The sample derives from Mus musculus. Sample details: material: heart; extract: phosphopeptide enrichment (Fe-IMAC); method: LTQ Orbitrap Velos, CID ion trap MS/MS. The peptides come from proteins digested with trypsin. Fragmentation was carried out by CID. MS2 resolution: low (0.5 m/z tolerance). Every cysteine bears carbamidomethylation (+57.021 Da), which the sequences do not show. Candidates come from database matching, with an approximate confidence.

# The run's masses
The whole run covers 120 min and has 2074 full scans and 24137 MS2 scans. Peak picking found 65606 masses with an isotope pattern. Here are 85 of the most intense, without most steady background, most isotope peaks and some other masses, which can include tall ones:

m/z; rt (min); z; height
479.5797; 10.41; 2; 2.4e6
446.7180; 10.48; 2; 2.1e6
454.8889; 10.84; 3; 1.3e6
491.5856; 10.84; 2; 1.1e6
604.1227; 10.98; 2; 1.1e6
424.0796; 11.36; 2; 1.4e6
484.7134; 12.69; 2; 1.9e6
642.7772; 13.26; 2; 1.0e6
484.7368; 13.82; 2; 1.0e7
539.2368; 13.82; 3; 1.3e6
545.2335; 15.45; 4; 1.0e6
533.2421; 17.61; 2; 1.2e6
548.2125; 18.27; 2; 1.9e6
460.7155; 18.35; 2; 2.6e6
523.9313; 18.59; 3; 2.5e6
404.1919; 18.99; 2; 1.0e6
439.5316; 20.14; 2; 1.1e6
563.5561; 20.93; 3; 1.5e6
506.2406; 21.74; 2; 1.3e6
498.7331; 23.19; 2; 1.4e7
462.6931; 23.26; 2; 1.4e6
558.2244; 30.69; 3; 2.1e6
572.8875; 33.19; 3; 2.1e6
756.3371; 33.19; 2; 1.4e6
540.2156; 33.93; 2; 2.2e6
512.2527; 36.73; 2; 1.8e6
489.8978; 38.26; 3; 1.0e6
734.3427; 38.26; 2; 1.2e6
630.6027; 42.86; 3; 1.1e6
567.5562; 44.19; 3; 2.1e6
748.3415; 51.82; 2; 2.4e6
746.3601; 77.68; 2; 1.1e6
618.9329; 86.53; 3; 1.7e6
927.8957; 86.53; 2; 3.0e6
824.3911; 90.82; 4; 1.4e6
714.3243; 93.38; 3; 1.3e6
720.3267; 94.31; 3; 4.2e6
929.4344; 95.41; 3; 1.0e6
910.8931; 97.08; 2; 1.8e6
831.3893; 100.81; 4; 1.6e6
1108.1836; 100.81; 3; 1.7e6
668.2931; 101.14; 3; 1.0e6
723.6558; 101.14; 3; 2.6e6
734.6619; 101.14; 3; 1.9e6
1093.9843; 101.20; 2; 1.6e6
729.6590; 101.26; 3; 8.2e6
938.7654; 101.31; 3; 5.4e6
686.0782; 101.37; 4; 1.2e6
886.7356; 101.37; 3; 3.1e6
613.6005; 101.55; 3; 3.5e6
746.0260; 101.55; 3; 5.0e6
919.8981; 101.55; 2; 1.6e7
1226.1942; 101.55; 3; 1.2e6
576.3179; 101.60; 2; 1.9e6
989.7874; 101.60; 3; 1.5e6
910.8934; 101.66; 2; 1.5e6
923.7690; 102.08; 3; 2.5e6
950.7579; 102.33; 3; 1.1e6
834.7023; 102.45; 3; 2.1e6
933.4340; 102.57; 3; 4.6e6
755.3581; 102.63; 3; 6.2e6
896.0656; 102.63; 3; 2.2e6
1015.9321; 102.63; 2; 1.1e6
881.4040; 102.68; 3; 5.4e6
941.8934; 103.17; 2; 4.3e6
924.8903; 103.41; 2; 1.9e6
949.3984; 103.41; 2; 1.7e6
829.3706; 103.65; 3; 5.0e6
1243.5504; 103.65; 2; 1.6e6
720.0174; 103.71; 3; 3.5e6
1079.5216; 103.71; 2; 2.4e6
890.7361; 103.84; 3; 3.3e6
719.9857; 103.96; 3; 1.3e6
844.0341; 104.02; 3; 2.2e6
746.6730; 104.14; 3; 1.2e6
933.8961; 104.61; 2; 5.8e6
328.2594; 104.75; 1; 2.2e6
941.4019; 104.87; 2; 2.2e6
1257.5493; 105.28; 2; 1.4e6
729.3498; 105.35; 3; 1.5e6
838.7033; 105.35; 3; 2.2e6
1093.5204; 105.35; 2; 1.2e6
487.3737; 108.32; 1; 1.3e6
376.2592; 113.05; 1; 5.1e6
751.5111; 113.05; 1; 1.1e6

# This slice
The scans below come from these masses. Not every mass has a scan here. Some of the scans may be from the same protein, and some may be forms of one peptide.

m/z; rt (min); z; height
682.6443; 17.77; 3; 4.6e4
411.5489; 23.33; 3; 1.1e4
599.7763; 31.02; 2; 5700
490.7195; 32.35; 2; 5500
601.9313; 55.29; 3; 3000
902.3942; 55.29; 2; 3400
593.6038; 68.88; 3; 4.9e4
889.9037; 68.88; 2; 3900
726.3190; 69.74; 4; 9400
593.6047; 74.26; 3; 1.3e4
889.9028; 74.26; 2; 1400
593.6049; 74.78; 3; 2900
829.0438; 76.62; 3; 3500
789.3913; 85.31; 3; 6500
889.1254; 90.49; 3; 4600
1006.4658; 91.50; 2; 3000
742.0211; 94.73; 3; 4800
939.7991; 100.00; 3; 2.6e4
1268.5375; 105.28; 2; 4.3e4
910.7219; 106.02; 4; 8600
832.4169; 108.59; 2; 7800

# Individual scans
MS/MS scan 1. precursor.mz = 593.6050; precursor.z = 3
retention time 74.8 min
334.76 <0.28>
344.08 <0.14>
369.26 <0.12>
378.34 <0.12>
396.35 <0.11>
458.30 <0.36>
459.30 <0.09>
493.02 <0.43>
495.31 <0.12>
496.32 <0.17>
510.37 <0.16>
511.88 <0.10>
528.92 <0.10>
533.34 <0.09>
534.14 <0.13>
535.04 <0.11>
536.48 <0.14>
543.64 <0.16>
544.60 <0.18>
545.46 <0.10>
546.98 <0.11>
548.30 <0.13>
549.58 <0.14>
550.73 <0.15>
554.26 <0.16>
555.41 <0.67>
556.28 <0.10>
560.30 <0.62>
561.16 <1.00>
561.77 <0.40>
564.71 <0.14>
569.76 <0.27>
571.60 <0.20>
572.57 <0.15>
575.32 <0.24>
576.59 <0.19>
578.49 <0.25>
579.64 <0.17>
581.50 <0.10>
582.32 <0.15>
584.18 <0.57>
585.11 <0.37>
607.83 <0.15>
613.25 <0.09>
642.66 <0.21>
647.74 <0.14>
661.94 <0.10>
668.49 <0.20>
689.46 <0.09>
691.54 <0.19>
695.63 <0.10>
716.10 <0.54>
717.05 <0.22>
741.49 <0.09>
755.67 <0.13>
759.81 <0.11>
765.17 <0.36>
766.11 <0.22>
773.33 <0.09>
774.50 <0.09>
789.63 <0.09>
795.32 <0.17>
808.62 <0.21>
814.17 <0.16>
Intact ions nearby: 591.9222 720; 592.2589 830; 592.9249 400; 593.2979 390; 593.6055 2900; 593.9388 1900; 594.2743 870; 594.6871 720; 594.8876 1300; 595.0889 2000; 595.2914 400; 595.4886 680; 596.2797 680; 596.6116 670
Top hit: YSFS(+79.97)DDTKSPLSVPR
Confidence in the match: probable
Annotated peaks:
- 378.34: y7++
- 458.30: y4
- 459.30: y4 M+1
- 493.02: y9++
- 561.16: prec-H3PO4+++
- 571.60: y5
- 582.32: b5-H3PO4
- 668.49: y6
- 691.54: y12++
- 716.10: y13-H3PO4++
- 765.17: y13++
- 795.32: b6
- 808.62: y14++

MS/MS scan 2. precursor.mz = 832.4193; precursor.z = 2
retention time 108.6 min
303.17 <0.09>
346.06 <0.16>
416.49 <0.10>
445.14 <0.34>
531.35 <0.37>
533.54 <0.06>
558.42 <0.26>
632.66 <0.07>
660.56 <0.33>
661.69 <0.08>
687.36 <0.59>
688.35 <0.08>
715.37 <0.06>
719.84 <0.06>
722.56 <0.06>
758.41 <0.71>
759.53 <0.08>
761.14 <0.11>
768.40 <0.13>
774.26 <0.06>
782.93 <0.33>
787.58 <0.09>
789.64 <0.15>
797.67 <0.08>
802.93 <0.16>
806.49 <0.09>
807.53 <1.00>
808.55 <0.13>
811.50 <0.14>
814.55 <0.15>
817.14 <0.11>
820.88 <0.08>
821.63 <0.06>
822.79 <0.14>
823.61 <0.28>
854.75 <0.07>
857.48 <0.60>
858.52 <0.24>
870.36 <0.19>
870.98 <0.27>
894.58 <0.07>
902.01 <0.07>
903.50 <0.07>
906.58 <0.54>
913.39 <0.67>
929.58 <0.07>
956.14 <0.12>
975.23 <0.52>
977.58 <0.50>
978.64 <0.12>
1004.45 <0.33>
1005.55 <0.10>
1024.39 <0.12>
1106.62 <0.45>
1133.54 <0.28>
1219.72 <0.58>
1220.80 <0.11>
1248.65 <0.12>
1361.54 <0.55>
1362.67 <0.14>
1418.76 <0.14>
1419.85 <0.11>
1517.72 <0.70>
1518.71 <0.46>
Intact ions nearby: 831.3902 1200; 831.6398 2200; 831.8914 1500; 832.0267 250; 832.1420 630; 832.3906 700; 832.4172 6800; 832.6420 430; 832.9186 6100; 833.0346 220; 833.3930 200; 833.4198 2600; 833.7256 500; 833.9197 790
Top hit: (+27.99)-ADMVIEAVFEDLGVK
Confidence in the match: probable
Annotated peaks:
- 303.17: y3
- 346.06: b3
- 416.49: y4
- 445.14: b4
- 531.35: y5
- 558.42: b5
- 687.36: b6
- 688.35: b6 M+1
- 758.41: b7
- 759.53: b7 M+1
- 782.93: y14++
- 807.53: y7
- 808.55: y7 M+1
- 823.61: prec-H2O++
- 857.48: b8
- 858.52: b8 M+1
- 906.58: y8
- 977.58: y9
- 978.64: y9 M+1
- 1004.45: b9
- 1005.55: b9 M+1
- 1106.62: y10
- 1133.54: b10
- 1219.72: y11
- 1220.80: y11 M+1
- 1248.65: b11
- 1361.54: b12
- 1362.67: b12 M+1
- 1418.76: b13
- 1419.85: b13 M+1
- 1517.72: b14
- 1518.71: b14 M+1

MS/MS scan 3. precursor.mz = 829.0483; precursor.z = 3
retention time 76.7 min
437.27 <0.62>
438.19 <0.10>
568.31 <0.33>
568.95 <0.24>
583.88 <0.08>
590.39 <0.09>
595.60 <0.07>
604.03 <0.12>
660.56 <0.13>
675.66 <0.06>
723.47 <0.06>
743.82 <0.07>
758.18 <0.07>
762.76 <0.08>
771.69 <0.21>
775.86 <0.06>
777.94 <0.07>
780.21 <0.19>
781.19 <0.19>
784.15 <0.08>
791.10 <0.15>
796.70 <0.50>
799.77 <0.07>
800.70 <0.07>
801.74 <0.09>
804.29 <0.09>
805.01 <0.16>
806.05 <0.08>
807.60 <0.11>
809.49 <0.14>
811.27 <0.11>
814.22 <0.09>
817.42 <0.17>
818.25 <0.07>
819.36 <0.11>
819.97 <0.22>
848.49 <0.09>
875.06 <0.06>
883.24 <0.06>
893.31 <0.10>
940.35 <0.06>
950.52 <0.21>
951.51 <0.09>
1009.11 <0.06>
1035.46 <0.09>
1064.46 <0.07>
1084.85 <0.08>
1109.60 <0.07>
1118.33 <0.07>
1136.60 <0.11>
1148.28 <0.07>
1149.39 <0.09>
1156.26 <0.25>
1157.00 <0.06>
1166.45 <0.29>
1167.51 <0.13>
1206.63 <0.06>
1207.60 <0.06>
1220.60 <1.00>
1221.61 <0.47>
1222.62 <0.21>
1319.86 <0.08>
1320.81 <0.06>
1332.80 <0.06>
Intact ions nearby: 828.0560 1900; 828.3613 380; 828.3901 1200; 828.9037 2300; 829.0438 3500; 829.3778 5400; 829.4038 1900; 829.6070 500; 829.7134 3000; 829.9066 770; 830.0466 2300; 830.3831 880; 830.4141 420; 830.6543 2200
Top hit: (+27.99)-SHTVAAQGGINAALGNM(+15.99)EEDNWR
Confidence in the match: likely
Annotated peaks:
- 568.31: b12++
- 583.88: y9++
- 590.39: y4
- 604.03: b13++
- 660.56: b14++
- 675.66: y11++
- 723.47: b7
- 780.21: b8
- 809.49: a9
- 819.36: b17++ or b9-H2O
- 848.49: y6
- 875.06: b18-H2O++
- 950.52: b10
- 951.51: b10 M+1
- 1064.46: b11
- 1109.60: y8
- 1149.39: y9-NH3
- 1156.26: b22++
- 1166.45: y9
- 1167.51: y9 M+1
- 1206.63: b13
- 1319.86: b14
- 1320.81: b14 M+1

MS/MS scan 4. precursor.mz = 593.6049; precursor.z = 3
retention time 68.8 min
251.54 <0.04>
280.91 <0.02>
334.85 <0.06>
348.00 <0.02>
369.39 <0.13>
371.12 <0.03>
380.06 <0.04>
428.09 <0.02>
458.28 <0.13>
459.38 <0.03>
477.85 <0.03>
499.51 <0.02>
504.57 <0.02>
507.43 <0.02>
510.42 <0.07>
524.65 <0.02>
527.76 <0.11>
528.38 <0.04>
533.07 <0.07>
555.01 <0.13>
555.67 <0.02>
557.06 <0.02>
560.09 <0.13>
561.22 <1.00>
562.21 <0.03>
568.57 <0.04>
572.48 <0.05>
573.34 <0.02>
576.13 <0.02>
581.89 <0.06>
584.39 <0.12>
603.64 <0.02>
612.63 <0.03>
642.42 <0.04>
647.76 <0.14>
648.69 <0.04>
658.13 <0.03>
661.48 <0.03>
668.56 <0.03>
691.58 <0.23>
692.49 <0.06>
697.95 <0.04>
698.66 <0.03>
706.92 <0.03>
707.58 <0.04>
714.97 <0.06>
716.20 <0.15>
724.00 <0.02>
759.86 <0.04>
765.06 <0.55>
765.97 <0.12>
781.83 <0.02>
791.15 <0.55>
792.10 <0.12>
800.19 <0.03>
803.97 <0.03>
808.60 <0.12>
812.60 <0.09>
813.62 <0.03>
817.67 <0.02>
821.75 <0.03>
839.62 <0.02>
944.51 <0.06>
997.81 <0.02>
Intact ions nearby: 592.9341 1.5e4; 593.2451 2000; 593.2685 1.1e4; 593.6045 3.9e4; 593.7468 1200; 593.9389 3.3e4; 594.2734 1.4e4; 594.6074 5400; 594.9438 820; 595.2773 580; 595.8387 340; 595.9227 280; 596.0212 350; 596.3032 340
Same precursor as scan 1, but 6 min earlier. A modification may sit on another residue here, which would move the fragments between the two sites. Recurring here: that scan's y4, y6, y12++, y13++ and y14++.
Top hit: YSFSDDTKS(+79.97)PLSVPR
Confidence in the match: confident
Annotated peaks:
- 369.39: y7-H3PO4++
- 371.12: y3
- 458.28: y4
- 459.38: y4 M+1
- 507.43: b9-H3PO4++
- 555.67: b10-H3PO4++
- 561.22: prec-H3PO4+++
- 642.42: y12-H3PO4++
- 647.76: y11++
- 661.48: b11++
- 668.56: y6
- 691.58: y12++
- 716.20: y13-H3PO4++
- 765.06: y13++
- 808.60: y14++
- 944.51: b8

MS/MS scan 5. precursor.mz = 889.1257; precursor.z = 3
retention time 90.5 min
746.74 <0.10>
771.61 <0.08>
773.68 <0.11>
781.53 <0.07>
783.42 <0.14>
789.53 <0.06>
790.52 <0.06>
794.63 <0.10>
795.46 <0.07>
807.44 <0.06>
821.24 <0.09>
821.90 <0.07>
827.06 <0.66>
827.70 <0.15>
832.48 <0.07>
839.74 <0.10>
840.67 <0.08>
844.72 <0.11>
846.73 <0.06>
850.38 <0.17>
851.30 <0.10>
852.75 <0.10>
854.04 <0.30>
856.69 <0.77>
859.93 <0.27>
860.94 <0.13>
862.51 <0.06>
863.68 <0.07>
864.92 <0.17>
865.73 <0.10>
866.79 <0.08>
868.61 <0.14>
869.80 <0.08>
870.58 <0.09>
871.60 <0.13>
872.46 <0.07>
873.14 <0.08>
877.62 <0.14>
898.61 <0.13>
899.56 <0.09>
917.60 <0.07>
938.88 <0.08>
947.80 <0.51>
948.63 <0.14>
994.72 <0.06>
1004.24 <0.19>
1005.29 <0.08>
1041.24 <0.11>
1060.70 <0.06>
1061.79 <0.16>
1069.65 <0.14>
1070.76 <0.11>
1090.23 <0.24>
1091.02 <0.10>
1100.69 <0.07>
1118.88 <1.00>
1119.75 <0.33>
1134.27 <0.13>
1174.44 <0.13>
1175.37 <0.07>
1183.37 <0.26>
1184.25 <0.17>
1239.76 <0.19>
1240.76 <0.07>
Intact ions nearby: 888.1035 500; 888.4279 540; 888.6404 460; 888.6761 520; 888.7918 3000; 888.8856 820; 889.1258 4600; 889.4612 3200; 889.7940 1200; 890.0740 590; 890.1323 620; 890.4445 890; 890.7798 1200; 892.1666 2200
Top hit: SVLEGGDIPLQGLSGLKRPSSS(+79.97)ASTK at M+1
Confidence in the match: unlikely
Next best: SVLEGGDIPLQGLSGLKRPSS(+79.97)SASTK at M+1, unlikely; SVLEGGDIPLQGLSGLKRPSSSAS(+79.97)TK at M+1, unlikely; SVLEGGDIPLQGLSGLKRPS(+79.97)SSASTK at M+1, unlikely
The site of the modification is ambiguous.
Annotated peaks for the leading candidate:
- 827.06: y24+++
- 947.80: y18++
- 1004.24: y19++
- 1061.79: y20++
- 1090.23: y21++
- 1118.88: y22++
- 1183.37: y23++
- 1239.76: y24++

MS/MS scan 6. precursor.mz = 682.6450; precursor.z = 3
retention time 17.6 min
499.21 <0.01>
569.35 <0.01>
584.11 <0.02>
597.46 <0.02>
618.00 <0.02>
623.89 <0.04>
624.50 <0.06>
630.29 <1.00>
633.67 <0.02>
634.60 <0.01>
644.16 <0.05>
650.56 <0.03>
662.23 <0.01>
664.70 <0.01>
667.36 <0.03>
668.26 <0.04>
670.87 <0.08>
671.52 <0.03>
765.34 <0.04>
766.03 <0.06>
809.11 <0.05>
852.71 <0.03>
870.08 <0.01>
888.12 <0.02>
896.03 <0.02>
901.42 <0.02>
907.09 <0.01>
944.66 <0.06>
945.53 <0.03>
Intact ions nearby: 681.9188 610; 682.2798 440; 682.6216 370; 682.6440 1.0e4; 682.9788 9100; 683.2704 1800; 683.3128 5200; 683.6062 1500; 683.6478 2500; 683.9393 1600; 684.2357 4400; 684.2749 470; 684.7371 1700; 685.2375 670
Top hit: GTPSSSPVSPQES(+79.97)PKHESK
Confidence in the match: possible
Next best: GTPSSSPVS(+79.97)PQESPKHESK, unlikely; GTPSSSPVSPQESPKHES(+79.97)K, unlikely
The site of the modification is ambiguous.
Annotated peaks for the leading candidate:
- 623.89: y10++
- 630.29: y17+++
- 667.36: y11++
- 809.11: y14++
- 944.66: y17++

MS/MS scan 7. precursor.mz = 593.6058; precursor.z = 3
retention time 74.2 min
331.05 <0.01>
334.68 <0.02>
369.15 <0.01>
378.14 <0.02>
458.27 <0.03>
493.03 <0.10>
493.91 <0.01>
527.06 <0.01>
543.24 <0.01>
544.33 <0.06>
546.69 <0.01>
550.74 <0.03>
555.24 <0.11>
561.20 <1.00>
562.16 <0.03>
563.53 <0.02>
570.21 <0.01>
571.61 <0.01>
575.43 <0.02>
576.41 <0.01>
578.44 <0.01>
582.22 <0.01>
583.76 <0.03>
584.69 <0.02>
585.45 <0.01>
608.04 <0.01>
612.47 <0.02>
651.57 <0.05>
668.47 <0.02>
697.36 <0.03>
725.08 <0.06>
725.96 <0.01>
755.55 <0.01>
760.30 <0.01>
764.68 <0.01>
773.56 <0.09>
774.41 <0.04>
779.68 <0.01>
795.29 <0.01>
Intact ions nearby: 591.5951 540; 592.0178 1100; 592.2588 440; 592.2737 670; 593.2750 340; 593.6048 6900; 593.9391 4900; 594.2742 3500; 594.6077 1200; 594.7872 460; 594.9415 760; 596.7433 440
Top hit: YS(+79.97)FSDDTKSPLSVPR
Confidence in the match: probable
Next best: YSFS(+79.97)DDTKSPLSVPR, unlikely
The site of the modification is ambiguous.
Annotated peaks for the leading candidate:
- 334.68: y6++
- 458.27: y4
- 493.03: y9++
- 561.20: prec-H3PO4+++
- 612.47: b11-H3PO4++
- 697.36: b6-H3PO4
- 725.08: y13++

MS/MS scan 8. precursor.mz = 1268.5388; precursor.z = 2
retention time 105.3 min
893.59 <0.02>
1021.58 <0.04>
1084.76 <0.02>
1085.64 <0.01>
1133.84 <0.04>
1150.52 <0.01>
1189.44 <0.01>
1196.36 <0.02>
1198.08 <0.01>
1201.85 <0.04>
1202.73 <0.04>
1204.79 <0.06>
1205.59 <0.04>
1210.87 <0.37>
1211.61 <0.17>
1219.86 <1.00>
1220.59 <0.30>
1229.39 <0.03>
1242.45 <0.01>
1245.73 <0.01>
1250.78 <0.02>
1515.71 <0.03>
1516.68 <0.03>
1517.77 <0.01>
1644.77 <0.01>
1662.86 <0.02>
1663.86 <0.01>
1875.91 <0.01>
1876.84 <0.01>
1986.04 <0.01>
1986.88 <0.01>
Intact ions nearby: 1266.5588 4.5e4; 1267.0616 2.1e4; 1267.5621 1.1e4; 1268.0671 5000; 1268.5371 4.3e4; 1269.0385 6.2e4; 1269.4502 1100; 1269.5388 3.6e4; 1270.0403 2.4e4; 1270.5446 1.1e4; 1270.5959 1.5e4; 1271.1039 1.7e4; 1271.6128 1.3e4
Top hit: no reliable match

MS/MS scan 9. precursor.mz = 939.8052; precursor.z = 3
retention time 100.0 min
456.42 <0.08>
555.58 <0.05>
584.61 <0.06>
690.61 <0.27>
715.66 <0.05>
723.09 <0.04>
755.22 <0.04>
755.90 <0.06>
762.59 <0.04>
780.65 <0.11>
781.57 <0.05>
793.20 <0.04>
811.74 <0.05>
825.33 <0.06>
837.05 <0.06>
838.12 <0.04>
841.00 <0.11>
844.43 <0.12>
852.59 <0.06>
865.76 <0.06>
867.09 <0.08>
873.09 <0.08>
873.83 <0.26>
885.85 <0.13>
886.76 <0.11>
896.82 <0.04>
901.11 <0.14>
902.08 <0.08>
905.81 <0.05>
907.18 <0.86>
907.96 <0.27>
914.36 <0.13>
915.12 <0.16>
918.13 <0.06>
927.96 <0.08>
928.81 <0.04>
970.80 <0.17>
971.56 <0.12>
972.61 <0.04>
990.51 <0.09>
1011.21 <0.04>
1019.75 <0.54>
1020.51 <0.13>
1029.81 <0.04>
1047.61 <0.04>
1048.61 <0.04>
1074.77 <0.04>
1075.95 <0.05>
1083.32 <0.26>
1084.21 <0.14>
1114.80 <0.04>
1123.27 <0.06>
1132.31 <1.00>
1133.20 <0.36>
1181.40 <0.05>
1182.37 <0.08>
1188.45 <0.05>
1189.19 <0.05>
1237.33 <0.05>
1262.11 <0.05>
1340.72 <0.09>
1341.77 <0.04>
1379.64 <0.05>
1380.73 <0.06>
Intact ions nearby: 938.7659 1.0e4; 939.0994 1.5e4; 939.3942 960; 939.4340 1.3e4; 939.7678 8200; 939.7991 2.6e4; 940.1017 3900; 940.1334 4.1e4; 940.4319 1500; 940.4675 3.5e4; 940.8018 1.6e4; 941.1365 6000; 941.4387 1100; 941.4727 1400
Top hit: LSSGPLPQPLGPLT(+79.97)PDSDIHSGDALPR
Confidence in the match: probable
Annotated peaks:
- 456.42: y4
- 690.61: y13++
- 780.65: y14++ or b8
- 837.05: y16-H3PO4++
- 844.43: y24+++
- 852.59: y8
- 885.85: y16++
- 907.18: prec-H3PO4+++
- 914.36: y17++
- 970.80: y18++ or y19-H3PO4++
- 990.51: b10
- 1019.75: y19++
- 1047.61: b11
- 1083.32: y21-H3PO4++ or y20++
- 1132.31: y21++
- 1237.33: y23++
- 1340.72: b14-H3PO4
- 1341.77: b14-H3PO4 M+1
- 1379.64: y13

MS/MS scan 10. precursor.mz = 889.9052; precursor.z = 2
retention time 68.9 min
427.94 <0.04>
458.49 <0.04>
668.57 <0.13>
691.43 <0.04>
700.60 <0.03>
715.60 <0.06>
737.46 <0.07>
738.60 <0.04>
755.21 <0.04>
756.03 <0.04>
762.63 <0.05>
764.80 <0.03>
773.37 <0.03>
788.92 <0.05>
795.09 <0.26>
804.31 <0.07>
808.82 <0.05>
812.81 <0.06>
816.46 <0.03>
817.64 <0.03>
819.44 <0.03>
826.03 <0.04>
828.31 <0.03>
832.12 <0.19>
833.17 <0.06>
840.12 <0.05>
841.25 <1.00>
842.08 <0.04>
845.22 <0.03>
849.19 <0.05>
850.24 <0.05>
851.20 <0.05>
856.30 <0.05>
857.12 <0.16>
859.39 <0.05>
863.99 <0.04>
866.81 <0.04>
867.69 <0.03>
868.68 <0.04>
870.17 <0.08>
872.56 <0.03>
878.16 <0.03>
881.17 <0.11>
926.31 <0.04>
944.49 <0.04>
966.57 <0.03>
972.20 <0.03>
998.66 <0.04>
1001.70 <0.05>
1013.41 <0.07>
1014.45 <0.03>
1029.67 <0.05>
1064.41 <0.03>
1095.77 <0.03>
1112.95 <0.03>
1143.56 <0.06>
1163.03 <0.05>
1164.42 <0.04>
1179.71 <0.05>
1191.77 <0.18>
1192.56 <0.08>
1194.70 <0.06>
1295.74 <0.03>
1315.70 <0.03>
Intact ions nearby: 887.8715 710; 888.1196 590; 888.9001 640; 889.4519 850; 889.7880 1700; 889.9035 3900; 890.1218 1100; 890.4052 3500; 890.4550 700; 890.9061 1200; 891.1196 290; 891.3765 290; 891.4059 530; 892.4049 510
Same neutral mass as scan 4, at another charge and at about the same time. The peaks in common include scan 4's b8, y4 and y6.
Top hit: YSFSDDTKS(+79.97)PLSVPR
Confidence in the match: probable
Annotated peaks:
- 458.49: y4
- 668.57: y6
- 737.46: y7-H3PO4
- 816.46: b7
- 841.25: prec-H3PO4++
- 881.17: prec-H2O++
- 944.49: b8
- 966.57: y9-H3PO4
- 1013.41: b9-H3PO4
- 1014.45: b9-H3PO4 M+1
- 1179.71: y10
- 1191.77: b10-NH3

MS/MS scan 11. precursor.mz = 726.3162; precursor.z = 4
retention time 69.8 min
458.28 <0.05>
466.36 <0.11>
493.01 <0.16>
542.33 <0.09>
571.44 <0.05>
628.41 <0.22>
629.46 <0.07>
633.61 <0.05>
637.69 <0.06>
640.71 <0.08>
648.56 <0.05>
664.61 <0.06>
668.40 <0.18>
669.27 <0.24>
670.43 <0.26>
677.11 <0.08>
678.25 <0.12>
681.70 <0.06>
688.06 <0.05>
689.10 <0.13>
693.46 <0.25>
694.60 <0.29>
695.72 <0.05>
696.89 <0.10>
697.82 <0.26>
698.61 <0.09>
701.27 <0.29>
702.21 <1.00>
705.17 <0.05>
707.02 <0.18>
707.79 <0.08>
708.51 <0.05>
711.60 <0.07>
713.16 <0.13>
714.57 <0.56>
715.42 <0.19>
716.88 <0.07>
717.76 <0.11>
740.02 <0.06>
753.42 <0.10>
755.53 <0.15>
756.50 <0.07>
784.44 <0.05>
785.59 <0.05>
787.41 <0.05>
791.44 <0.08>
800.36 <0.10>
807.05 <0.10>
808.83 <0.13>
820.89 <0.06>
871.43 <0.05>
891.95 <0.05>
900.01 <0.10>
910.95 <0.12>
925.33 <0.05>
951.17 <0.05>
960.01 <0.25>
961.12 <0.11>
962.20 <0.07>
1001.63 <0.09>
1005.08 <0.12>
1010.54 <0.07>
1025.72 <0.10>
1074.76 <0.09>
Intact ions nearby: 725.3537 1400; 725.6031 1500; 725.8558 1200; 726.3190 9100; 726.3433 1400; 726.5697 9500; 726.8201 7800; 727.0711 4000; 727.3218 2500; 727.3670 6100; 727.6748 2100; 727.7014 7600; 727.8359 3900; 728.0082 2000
Top hit: DDDSDVHSPRYSFS(+79.97)DDTKSPLSVPR
Confidence in the match: unlikely
Next best: DDDSDVHS(+79.97)PRYSFSDDTKSPLSVPR, unlikely; DDDSDVHSPRYS(+79.97)FSDDTKSPLSVPR, unlikely; DDDS(+79.97)DVHSPRYSFSDDTKSPLSVPR, unlikely
The site of the modification is ambiguous.
Annotated peaks for the leading candidate:
- 458.28: y4
- 493.01: y9++
- 571.44: y5
- 668.40: y6
- 678.25: y17+++
- 702.21: prec-H3PO4++++
- 755.53: y7
- 756.50: y7 M+1
- 784.44: b7
- 808.83: y14++
- 871.43: b8
- 910.95: b16-H3PO4++
- 960.01: b16++
- 1010.54: b17++
- 1025.72: b18-H3PO4++
- 1074.76: b18++

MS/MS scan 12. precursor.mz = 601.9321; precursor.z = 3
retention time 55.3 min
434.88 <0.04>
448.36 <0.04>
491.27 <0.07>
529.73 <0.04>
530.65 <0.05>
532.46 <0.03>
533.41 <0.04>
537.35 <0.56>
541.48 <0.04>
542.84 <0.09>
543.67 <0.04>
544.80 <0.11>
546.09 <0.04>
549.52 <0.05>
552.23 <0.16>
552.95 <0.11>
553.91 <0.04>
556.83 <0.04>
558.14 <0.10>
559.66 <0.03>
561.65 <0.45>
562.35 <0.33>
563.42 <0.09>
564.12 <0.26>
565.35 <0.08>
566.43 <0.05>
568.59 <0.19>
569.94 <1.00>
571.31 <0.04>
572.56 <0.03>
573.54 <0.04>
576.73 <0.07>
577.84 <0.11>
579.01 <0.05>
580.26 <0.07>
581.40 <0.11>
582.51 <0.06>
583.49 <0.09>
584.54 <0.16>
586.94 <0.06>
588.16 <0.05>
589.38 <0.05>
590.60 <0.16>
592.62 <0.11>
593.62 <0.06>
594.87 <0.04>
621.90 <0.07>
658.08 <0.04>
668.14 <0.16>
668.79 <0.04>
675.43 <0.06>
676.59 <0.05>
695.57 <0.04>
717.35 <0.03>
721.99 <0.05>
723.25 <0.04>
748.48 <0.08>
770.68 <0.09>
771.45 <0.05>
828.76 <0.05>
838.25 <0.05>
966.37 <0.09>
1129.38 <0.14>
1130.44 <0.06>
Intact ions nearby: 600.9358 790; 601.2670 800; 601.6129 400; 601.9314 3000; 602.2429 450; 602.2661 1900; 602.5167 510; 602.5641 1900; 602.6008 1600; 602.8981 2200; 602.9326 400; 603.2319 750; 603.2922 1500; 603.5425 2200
Top hit: AGLEQGS(+79.97)DAGYLAESQK
Confidence in the match: probable
Annotated peaks:
- 434.88: b10-H3PO4++
- 448.36: y8++
- 491.27: y4
- 541.48: y10++
- 562.35: y5
- 563.42: y5 M+1
- 675.43: y6
- 717.35: y13++
- 723.25: b7
- 966.37: b10 or y9
- 1129.38: b11
- 1130.44: b11 M+1

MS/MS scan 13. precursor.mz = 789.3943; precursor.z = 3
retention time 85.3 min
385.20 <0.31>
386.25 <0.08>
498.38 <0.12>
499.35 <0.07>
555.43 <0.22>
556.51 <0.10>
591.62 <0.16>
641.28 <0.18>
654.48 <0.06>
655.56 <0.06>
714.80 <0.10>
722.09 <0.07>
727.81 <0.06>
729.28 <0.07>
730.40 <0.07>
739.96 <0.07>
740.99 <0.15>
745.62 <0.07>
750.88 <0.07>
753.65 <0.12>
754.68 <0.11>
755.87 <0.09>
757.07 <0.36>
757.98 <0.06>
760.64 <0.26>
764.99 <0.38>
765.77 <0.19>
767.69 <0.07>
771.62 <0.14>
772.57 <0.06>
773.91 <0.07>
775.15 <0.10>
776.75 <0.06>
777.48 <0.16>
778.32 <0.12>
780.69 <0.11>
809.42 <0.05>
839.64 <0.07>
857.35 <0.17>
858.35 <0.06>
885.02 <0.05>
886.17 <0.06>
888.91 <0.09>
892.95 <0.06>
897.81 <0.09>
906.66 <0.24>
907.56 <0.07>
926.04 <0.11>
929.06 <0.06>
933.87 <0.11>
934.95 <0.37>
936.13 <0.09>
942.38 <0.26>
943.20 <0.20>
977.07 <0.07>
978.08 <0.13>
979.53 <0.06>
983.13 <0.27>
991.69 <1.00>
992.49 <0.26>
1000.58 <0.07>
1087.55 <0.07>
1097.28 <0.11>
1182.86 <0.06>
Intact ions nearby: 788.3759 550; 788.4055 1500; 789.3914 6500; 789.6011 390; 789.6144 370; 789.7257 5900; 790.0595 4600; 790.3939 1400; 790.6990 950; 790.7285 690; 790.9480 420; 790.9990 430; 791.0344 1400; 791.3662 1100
Top hit: VVRS(+79.97)TQDLSDVSTDEVGIPLR
Confidence in the match: possible
Next best: VVRSTQDLS(+79.97)DVSTDEVGIPLR, unlikely; VVRST(+79.97)QDLSDVSTDEVGIPLR, unlikely; VVRSTQDLSDVS(+79.97)TDEVGIPLR, unlikely
The site of the modification is ambiguous.
Annotated peaks for the leading candidate:
- 385.20: y3
- 386.25: y3 M+1
- 498.38: y4
- 555.43: y5
- 556.51: y5 M+1
- 641.28: b11++
- 654.48: y6
- 757.07: prec-H3PO4+++
- 857.35: b16-H3PO4++ or b15++
- 886.17: b17-H3PO4++
- 906.66: b16++
- 926.04: b17-H2O++
- 934.95: b17++
- 942.38: b18-H3PO4++
- 979.53: b8
- 991.69: b18++

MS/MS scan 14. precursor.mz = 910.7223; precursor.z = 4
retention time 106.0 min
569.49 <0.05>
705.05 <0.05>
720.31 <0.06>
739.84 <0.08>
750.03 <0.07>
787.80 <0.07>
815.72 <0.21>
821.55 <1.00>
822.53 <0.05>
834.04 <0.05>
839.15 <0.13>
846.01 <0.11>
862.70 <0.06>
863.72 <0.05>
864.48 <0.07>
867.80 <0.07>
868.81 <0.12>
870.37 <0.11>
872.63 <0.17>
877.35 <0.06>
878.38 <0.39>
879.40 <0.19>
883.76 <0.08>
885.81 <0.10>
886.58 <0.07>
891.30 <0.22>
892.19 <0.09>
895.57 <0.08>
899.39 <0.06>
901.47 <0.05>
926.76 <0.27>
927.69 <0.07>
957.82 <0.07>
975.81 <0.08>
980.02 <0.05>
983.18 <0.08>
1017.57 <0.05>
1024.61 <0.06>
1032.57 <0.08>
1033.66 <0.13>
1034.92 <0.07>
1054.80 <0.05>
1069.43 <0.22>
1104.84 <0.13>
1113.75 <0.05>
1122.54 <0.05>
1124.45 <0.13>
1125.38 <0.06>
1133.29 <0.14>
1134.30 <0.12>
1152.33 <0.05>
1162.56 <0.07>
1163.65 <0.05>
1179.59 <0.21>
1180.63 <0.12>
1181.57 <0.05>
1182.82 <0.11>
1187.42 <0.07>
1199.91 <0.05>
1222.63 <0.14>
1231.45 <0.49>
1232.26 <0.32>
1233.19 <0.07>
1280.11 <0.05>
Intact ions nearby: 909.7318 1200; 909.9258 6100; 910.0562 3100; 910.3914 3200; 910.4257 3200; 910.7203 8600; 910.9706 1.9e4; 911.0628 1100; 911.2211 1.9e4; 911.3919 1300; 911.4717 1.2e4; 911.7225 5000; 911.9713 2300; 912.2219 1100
Top hit: none found

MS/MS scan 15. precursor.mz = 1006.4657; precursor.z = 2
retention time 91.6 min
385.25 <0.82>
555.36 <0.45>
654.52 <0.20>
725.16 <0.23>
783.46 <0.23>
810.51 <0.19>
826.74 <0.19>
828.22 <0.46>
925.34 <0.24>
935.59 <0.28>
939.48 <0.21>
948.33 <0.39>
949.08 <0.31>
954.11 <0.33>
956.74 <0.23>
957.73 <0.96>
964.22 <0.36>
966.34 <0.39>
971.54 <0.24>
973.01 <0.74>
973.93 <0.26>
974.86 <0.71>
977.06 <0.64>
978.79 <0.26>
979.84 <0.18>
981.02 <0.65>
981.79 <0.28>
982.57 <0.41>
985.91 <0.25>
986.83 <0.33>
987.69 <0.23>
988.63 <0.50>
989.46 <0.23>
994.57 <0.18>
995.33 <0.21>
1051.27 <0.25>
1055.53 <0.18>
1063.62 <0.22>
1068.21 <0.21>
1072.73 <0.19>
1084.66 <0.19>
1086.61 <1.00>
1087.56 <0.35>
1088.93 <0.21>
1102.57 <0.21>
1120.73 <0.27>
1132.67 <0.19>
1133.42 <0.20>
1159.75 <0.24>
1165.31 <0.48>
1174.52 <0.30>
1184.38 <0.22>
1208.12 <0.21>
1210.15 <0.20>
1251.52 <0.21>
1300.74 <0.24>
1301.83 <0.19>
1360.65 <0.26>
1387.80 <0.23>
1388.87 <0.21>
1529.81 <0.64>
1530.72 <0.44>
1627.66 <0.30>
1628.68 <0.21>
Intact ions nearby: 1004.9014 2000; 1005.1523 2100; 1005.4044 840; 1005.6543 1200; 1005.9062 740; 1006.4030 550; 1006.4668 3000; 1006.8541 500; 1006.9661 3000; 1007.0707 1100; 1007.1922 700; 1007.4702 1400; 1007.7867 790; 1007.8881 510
Top hit: S(+79.97)TQDLSDVSTDEVGIPLR
Confidence in the match: likely
Next best: ST(+79.97)QDLSDVSTDEVGIPLR, unlikely; STQDLS(+79.97)DVSTDEVGIPLR, unlikely
The site of the modification is ambiguous.
Annotated peaks for the leading candidate:
- 385.25: y3
- 555.36: y5
- 654.52: y6
- 783.46: y7
- 828.22: b8-H3PO4
- 957.73: prec-H3PO4++
- 995.33: b9-H2O
- 1086.61: y10
- 1087.56: y10 M+1
- 1300.74: y12
- 1301.83: y12 M+1
- 1387.80: y13
- 1388.87: y13 M+1
- 1529.81: b15-H3PO4
- 1530.72: b15-H3PO4 M+1
- 1627.66: b15
- 1628.68: b15 M+1

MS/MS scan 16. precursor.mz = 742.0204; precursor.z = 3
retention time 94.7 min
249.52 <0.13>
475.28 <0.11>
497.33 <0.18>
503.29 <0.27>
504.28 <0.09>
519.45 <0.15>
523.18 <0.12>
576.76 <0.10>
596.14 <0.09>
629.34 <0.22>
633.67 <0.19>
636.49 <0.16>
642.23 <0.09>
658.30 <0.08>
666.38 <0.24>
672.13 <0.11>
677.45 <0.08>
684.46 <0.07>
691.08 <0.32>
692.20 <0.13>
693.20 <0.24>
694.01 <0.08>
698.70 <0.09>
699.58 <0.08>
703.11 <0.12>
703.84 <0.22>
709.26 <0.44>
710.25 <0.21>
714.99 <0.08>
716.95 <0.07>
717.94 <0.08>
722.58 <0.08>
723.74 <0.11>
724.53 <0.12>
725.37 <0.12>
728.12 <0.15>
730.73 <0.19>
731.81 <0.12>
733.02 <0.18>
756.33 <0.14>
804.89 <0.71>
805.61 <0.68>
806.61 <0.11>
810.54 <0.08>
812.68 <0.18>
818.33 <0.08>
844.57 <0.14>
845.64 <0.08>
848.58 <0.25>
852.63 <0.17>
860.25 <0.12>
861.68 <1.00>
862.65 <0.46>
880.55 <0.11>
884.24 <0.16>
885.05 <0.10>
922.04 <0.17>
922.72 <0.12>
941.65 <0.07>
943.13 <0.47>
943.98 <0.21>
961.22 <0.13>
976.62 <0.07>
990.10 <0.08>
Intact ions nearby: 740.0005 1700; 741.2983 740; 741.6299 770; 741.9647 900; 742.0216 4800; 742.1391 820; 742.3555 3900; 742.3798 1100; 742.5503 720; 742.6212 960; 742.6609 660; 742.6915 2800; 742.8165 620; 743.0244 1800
Top hit: (-17.03)-QVEYLDLDLDSGKST(+79.97)PPRK
Confidence in the match: possible
Next best: (-17.03)-QVEYLDLDLDSGKS(+79.97)TPPRK, unlikely; (-17.03)-QVEYLDLDLDS(+79.97)GKSTPPRK, unlikely
The site of the modification is ambiguous.
Annotated peaks for the leading candidate:
- 497.33: y4
- 503.29: b4
- 504.28: b4 M+1
- 519.45: y9++
- 576.76: y10++
- 633.67: y11++
- 691.08: y12++
- 709.26: prec-H3PO4+++
- 804.89: y14++
- 812.68: y15-H3PO4++
- 844.57: b7
- 845.64: b7 M+1
- 852.63: y8-H3PO4 or y15-H2O++
- 861.68: y15++
- 943.13: y16++

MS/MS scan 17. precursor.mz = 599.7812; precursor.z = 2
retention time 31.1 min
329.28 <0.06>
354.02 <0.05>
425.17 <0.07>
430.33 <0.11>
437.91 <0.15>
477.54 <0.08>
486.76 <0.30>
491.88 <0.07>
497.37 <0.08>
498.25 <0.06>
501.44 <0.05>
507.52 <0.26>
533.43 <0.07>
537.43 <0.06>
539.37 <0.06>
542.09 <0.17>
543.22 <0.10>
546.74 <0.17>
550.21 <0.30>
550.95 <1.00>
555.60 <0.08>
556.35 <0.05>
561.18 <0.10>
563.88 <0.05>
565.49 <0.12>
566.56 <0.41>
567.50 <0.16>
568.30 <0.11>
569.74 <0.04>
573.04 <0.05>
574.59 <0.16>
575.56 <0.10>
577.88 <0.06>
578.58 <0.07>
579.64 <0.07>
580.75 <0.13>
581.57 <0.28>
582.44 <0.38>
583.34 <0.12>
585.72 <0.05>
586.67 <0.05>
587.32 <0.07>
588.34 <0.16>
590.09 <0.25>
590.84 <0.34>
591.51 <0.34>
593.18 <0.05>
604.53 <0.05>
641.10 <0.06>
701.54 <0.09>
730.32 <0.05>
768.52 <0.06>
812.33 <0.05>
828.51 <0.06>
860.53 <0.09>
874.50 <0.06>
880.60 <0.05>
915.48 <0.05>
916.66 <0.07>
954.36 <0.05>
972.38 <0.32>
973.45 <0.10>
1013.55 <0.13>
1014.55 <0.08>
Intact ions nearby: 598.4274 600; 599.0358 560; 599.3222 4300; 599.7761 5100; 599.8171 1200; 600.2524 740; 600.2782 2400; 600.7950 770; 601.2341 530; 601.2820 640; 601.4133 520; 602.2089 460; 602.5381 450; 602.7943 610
Top hit: LLGSGS(+79.97)PSSSAR
Confidence in the match: possible
Next best: LLGSGSPSSS(+79.97)AR, unlikely
The site of the modification is ambiguous.
Annotated peaks for the leading candidate:
- 437.91: y10-H3PO4++
- 486.76: y10++
- 497.37: b6-H3PO4
- 550.95: prec-H3PO4++
- 587.32: y6-NH3
- 590.84: prec-H2O++
- 730.32: y8-H3PO4
- 768.52: b9-H3PO4
- 874.50: y10-H3PO4
- 915.48: y9
- 954.36: y10-H2O
- 972.38: y10
- 973.45: y10 M+1

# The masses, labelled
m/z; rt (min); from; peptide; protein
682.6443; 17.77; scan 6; GTPSSSPVSPQES(+79.97)PKHESK (site uncertain); Sorbs1
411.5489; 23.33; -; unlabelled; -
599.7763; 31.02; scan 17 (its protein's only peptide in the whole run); LLGSGS(+79.97)PSSSAR (uncertain); Prph, if the peptide is right (rests on one peptide)
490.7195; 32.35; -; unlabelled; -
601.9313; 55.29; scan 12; AGLEQGS(+79.97)DAGYLAESQK; Hadha
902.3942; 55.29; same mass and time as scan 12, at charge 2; AGLEQGS(+79.97)DAGYLAESQK; Hadha
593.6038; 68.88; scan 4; YSFSDDTKS(+79.97)PLSVPR; Sorbs1
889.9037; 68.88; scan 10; YSFSDDTKS(+79.97)PLSVPR; Sorbs1
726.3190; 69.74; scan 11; DDDSDVHSPRYSFS(+79.97)DDTKSPLSVPR (only a guess); Sorbs1, if the peptide is right
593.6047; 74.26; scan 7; YS(+79.97)FSDDTKSPLSVPR (site uncertain); Sorbs1
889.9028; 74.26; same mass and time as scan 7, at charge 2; YS(+79.97)FSDDTKSPLSVPR (site uncertain); Sorbs1
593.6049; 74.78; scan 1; YSFS(+79.97)DDTKSPLSVPR; Sorbs1
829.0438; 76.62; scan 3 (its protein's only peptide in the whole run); (+27.99)-SHTVAAQGGINAALGNM(+15.99)EEDNWR (uncertain); Sdha, if the peptide is right (rests on one peptide)
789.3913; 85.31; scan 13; VVRS(+79.97)TQDLSDVSTDEVGIPLR (site uncertain); a variant or close relative of Sorbs1
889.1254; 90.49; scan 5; SVLEGGDIPLQGLSGLKRPSSS(+79.97)ASTK at M+1 (only a guess); Sorbs1, if the peptide is right
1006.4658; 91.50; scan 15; S(+79.97)TQDLSDVSTDEVGIPLR (site uncertain); a variant or close relative of Sorbs1
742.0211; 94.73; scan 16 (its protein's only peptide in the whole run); (-17.03)-QVEYLDLDLDSGKST(+79.97)PPRK (site uncertain); Gab1 (rests on one peptide)
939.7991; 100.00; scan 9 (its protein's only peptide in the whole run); LSSGPLPQPLGPLT(+79.97)PDSDIHSGDALPR; Mylk3 (rests on one peptide)
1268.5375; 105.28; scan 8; unlabelled; -
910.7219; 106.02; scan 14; unlabelled; -
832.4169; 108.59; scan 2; (+27.99)-ADMVIEAVFEDLGVK; Hadha

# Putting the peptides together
- Scans 1, 4, 6, 7, 10, 13 and 15: 4 peptides of Sorbin and SH3 domain-containing protein 1 (Sorbs1, Q62417) or of its close relatives. Scans 5 and 11 may belong here too.
- Scans 2 and 12: 2 peptides of Trifunctional enzyme subunit alpha, mitochondrial (Hadha, Q8BMS1). These scans cover residues 310-326 and 441-455 of its 763 residues.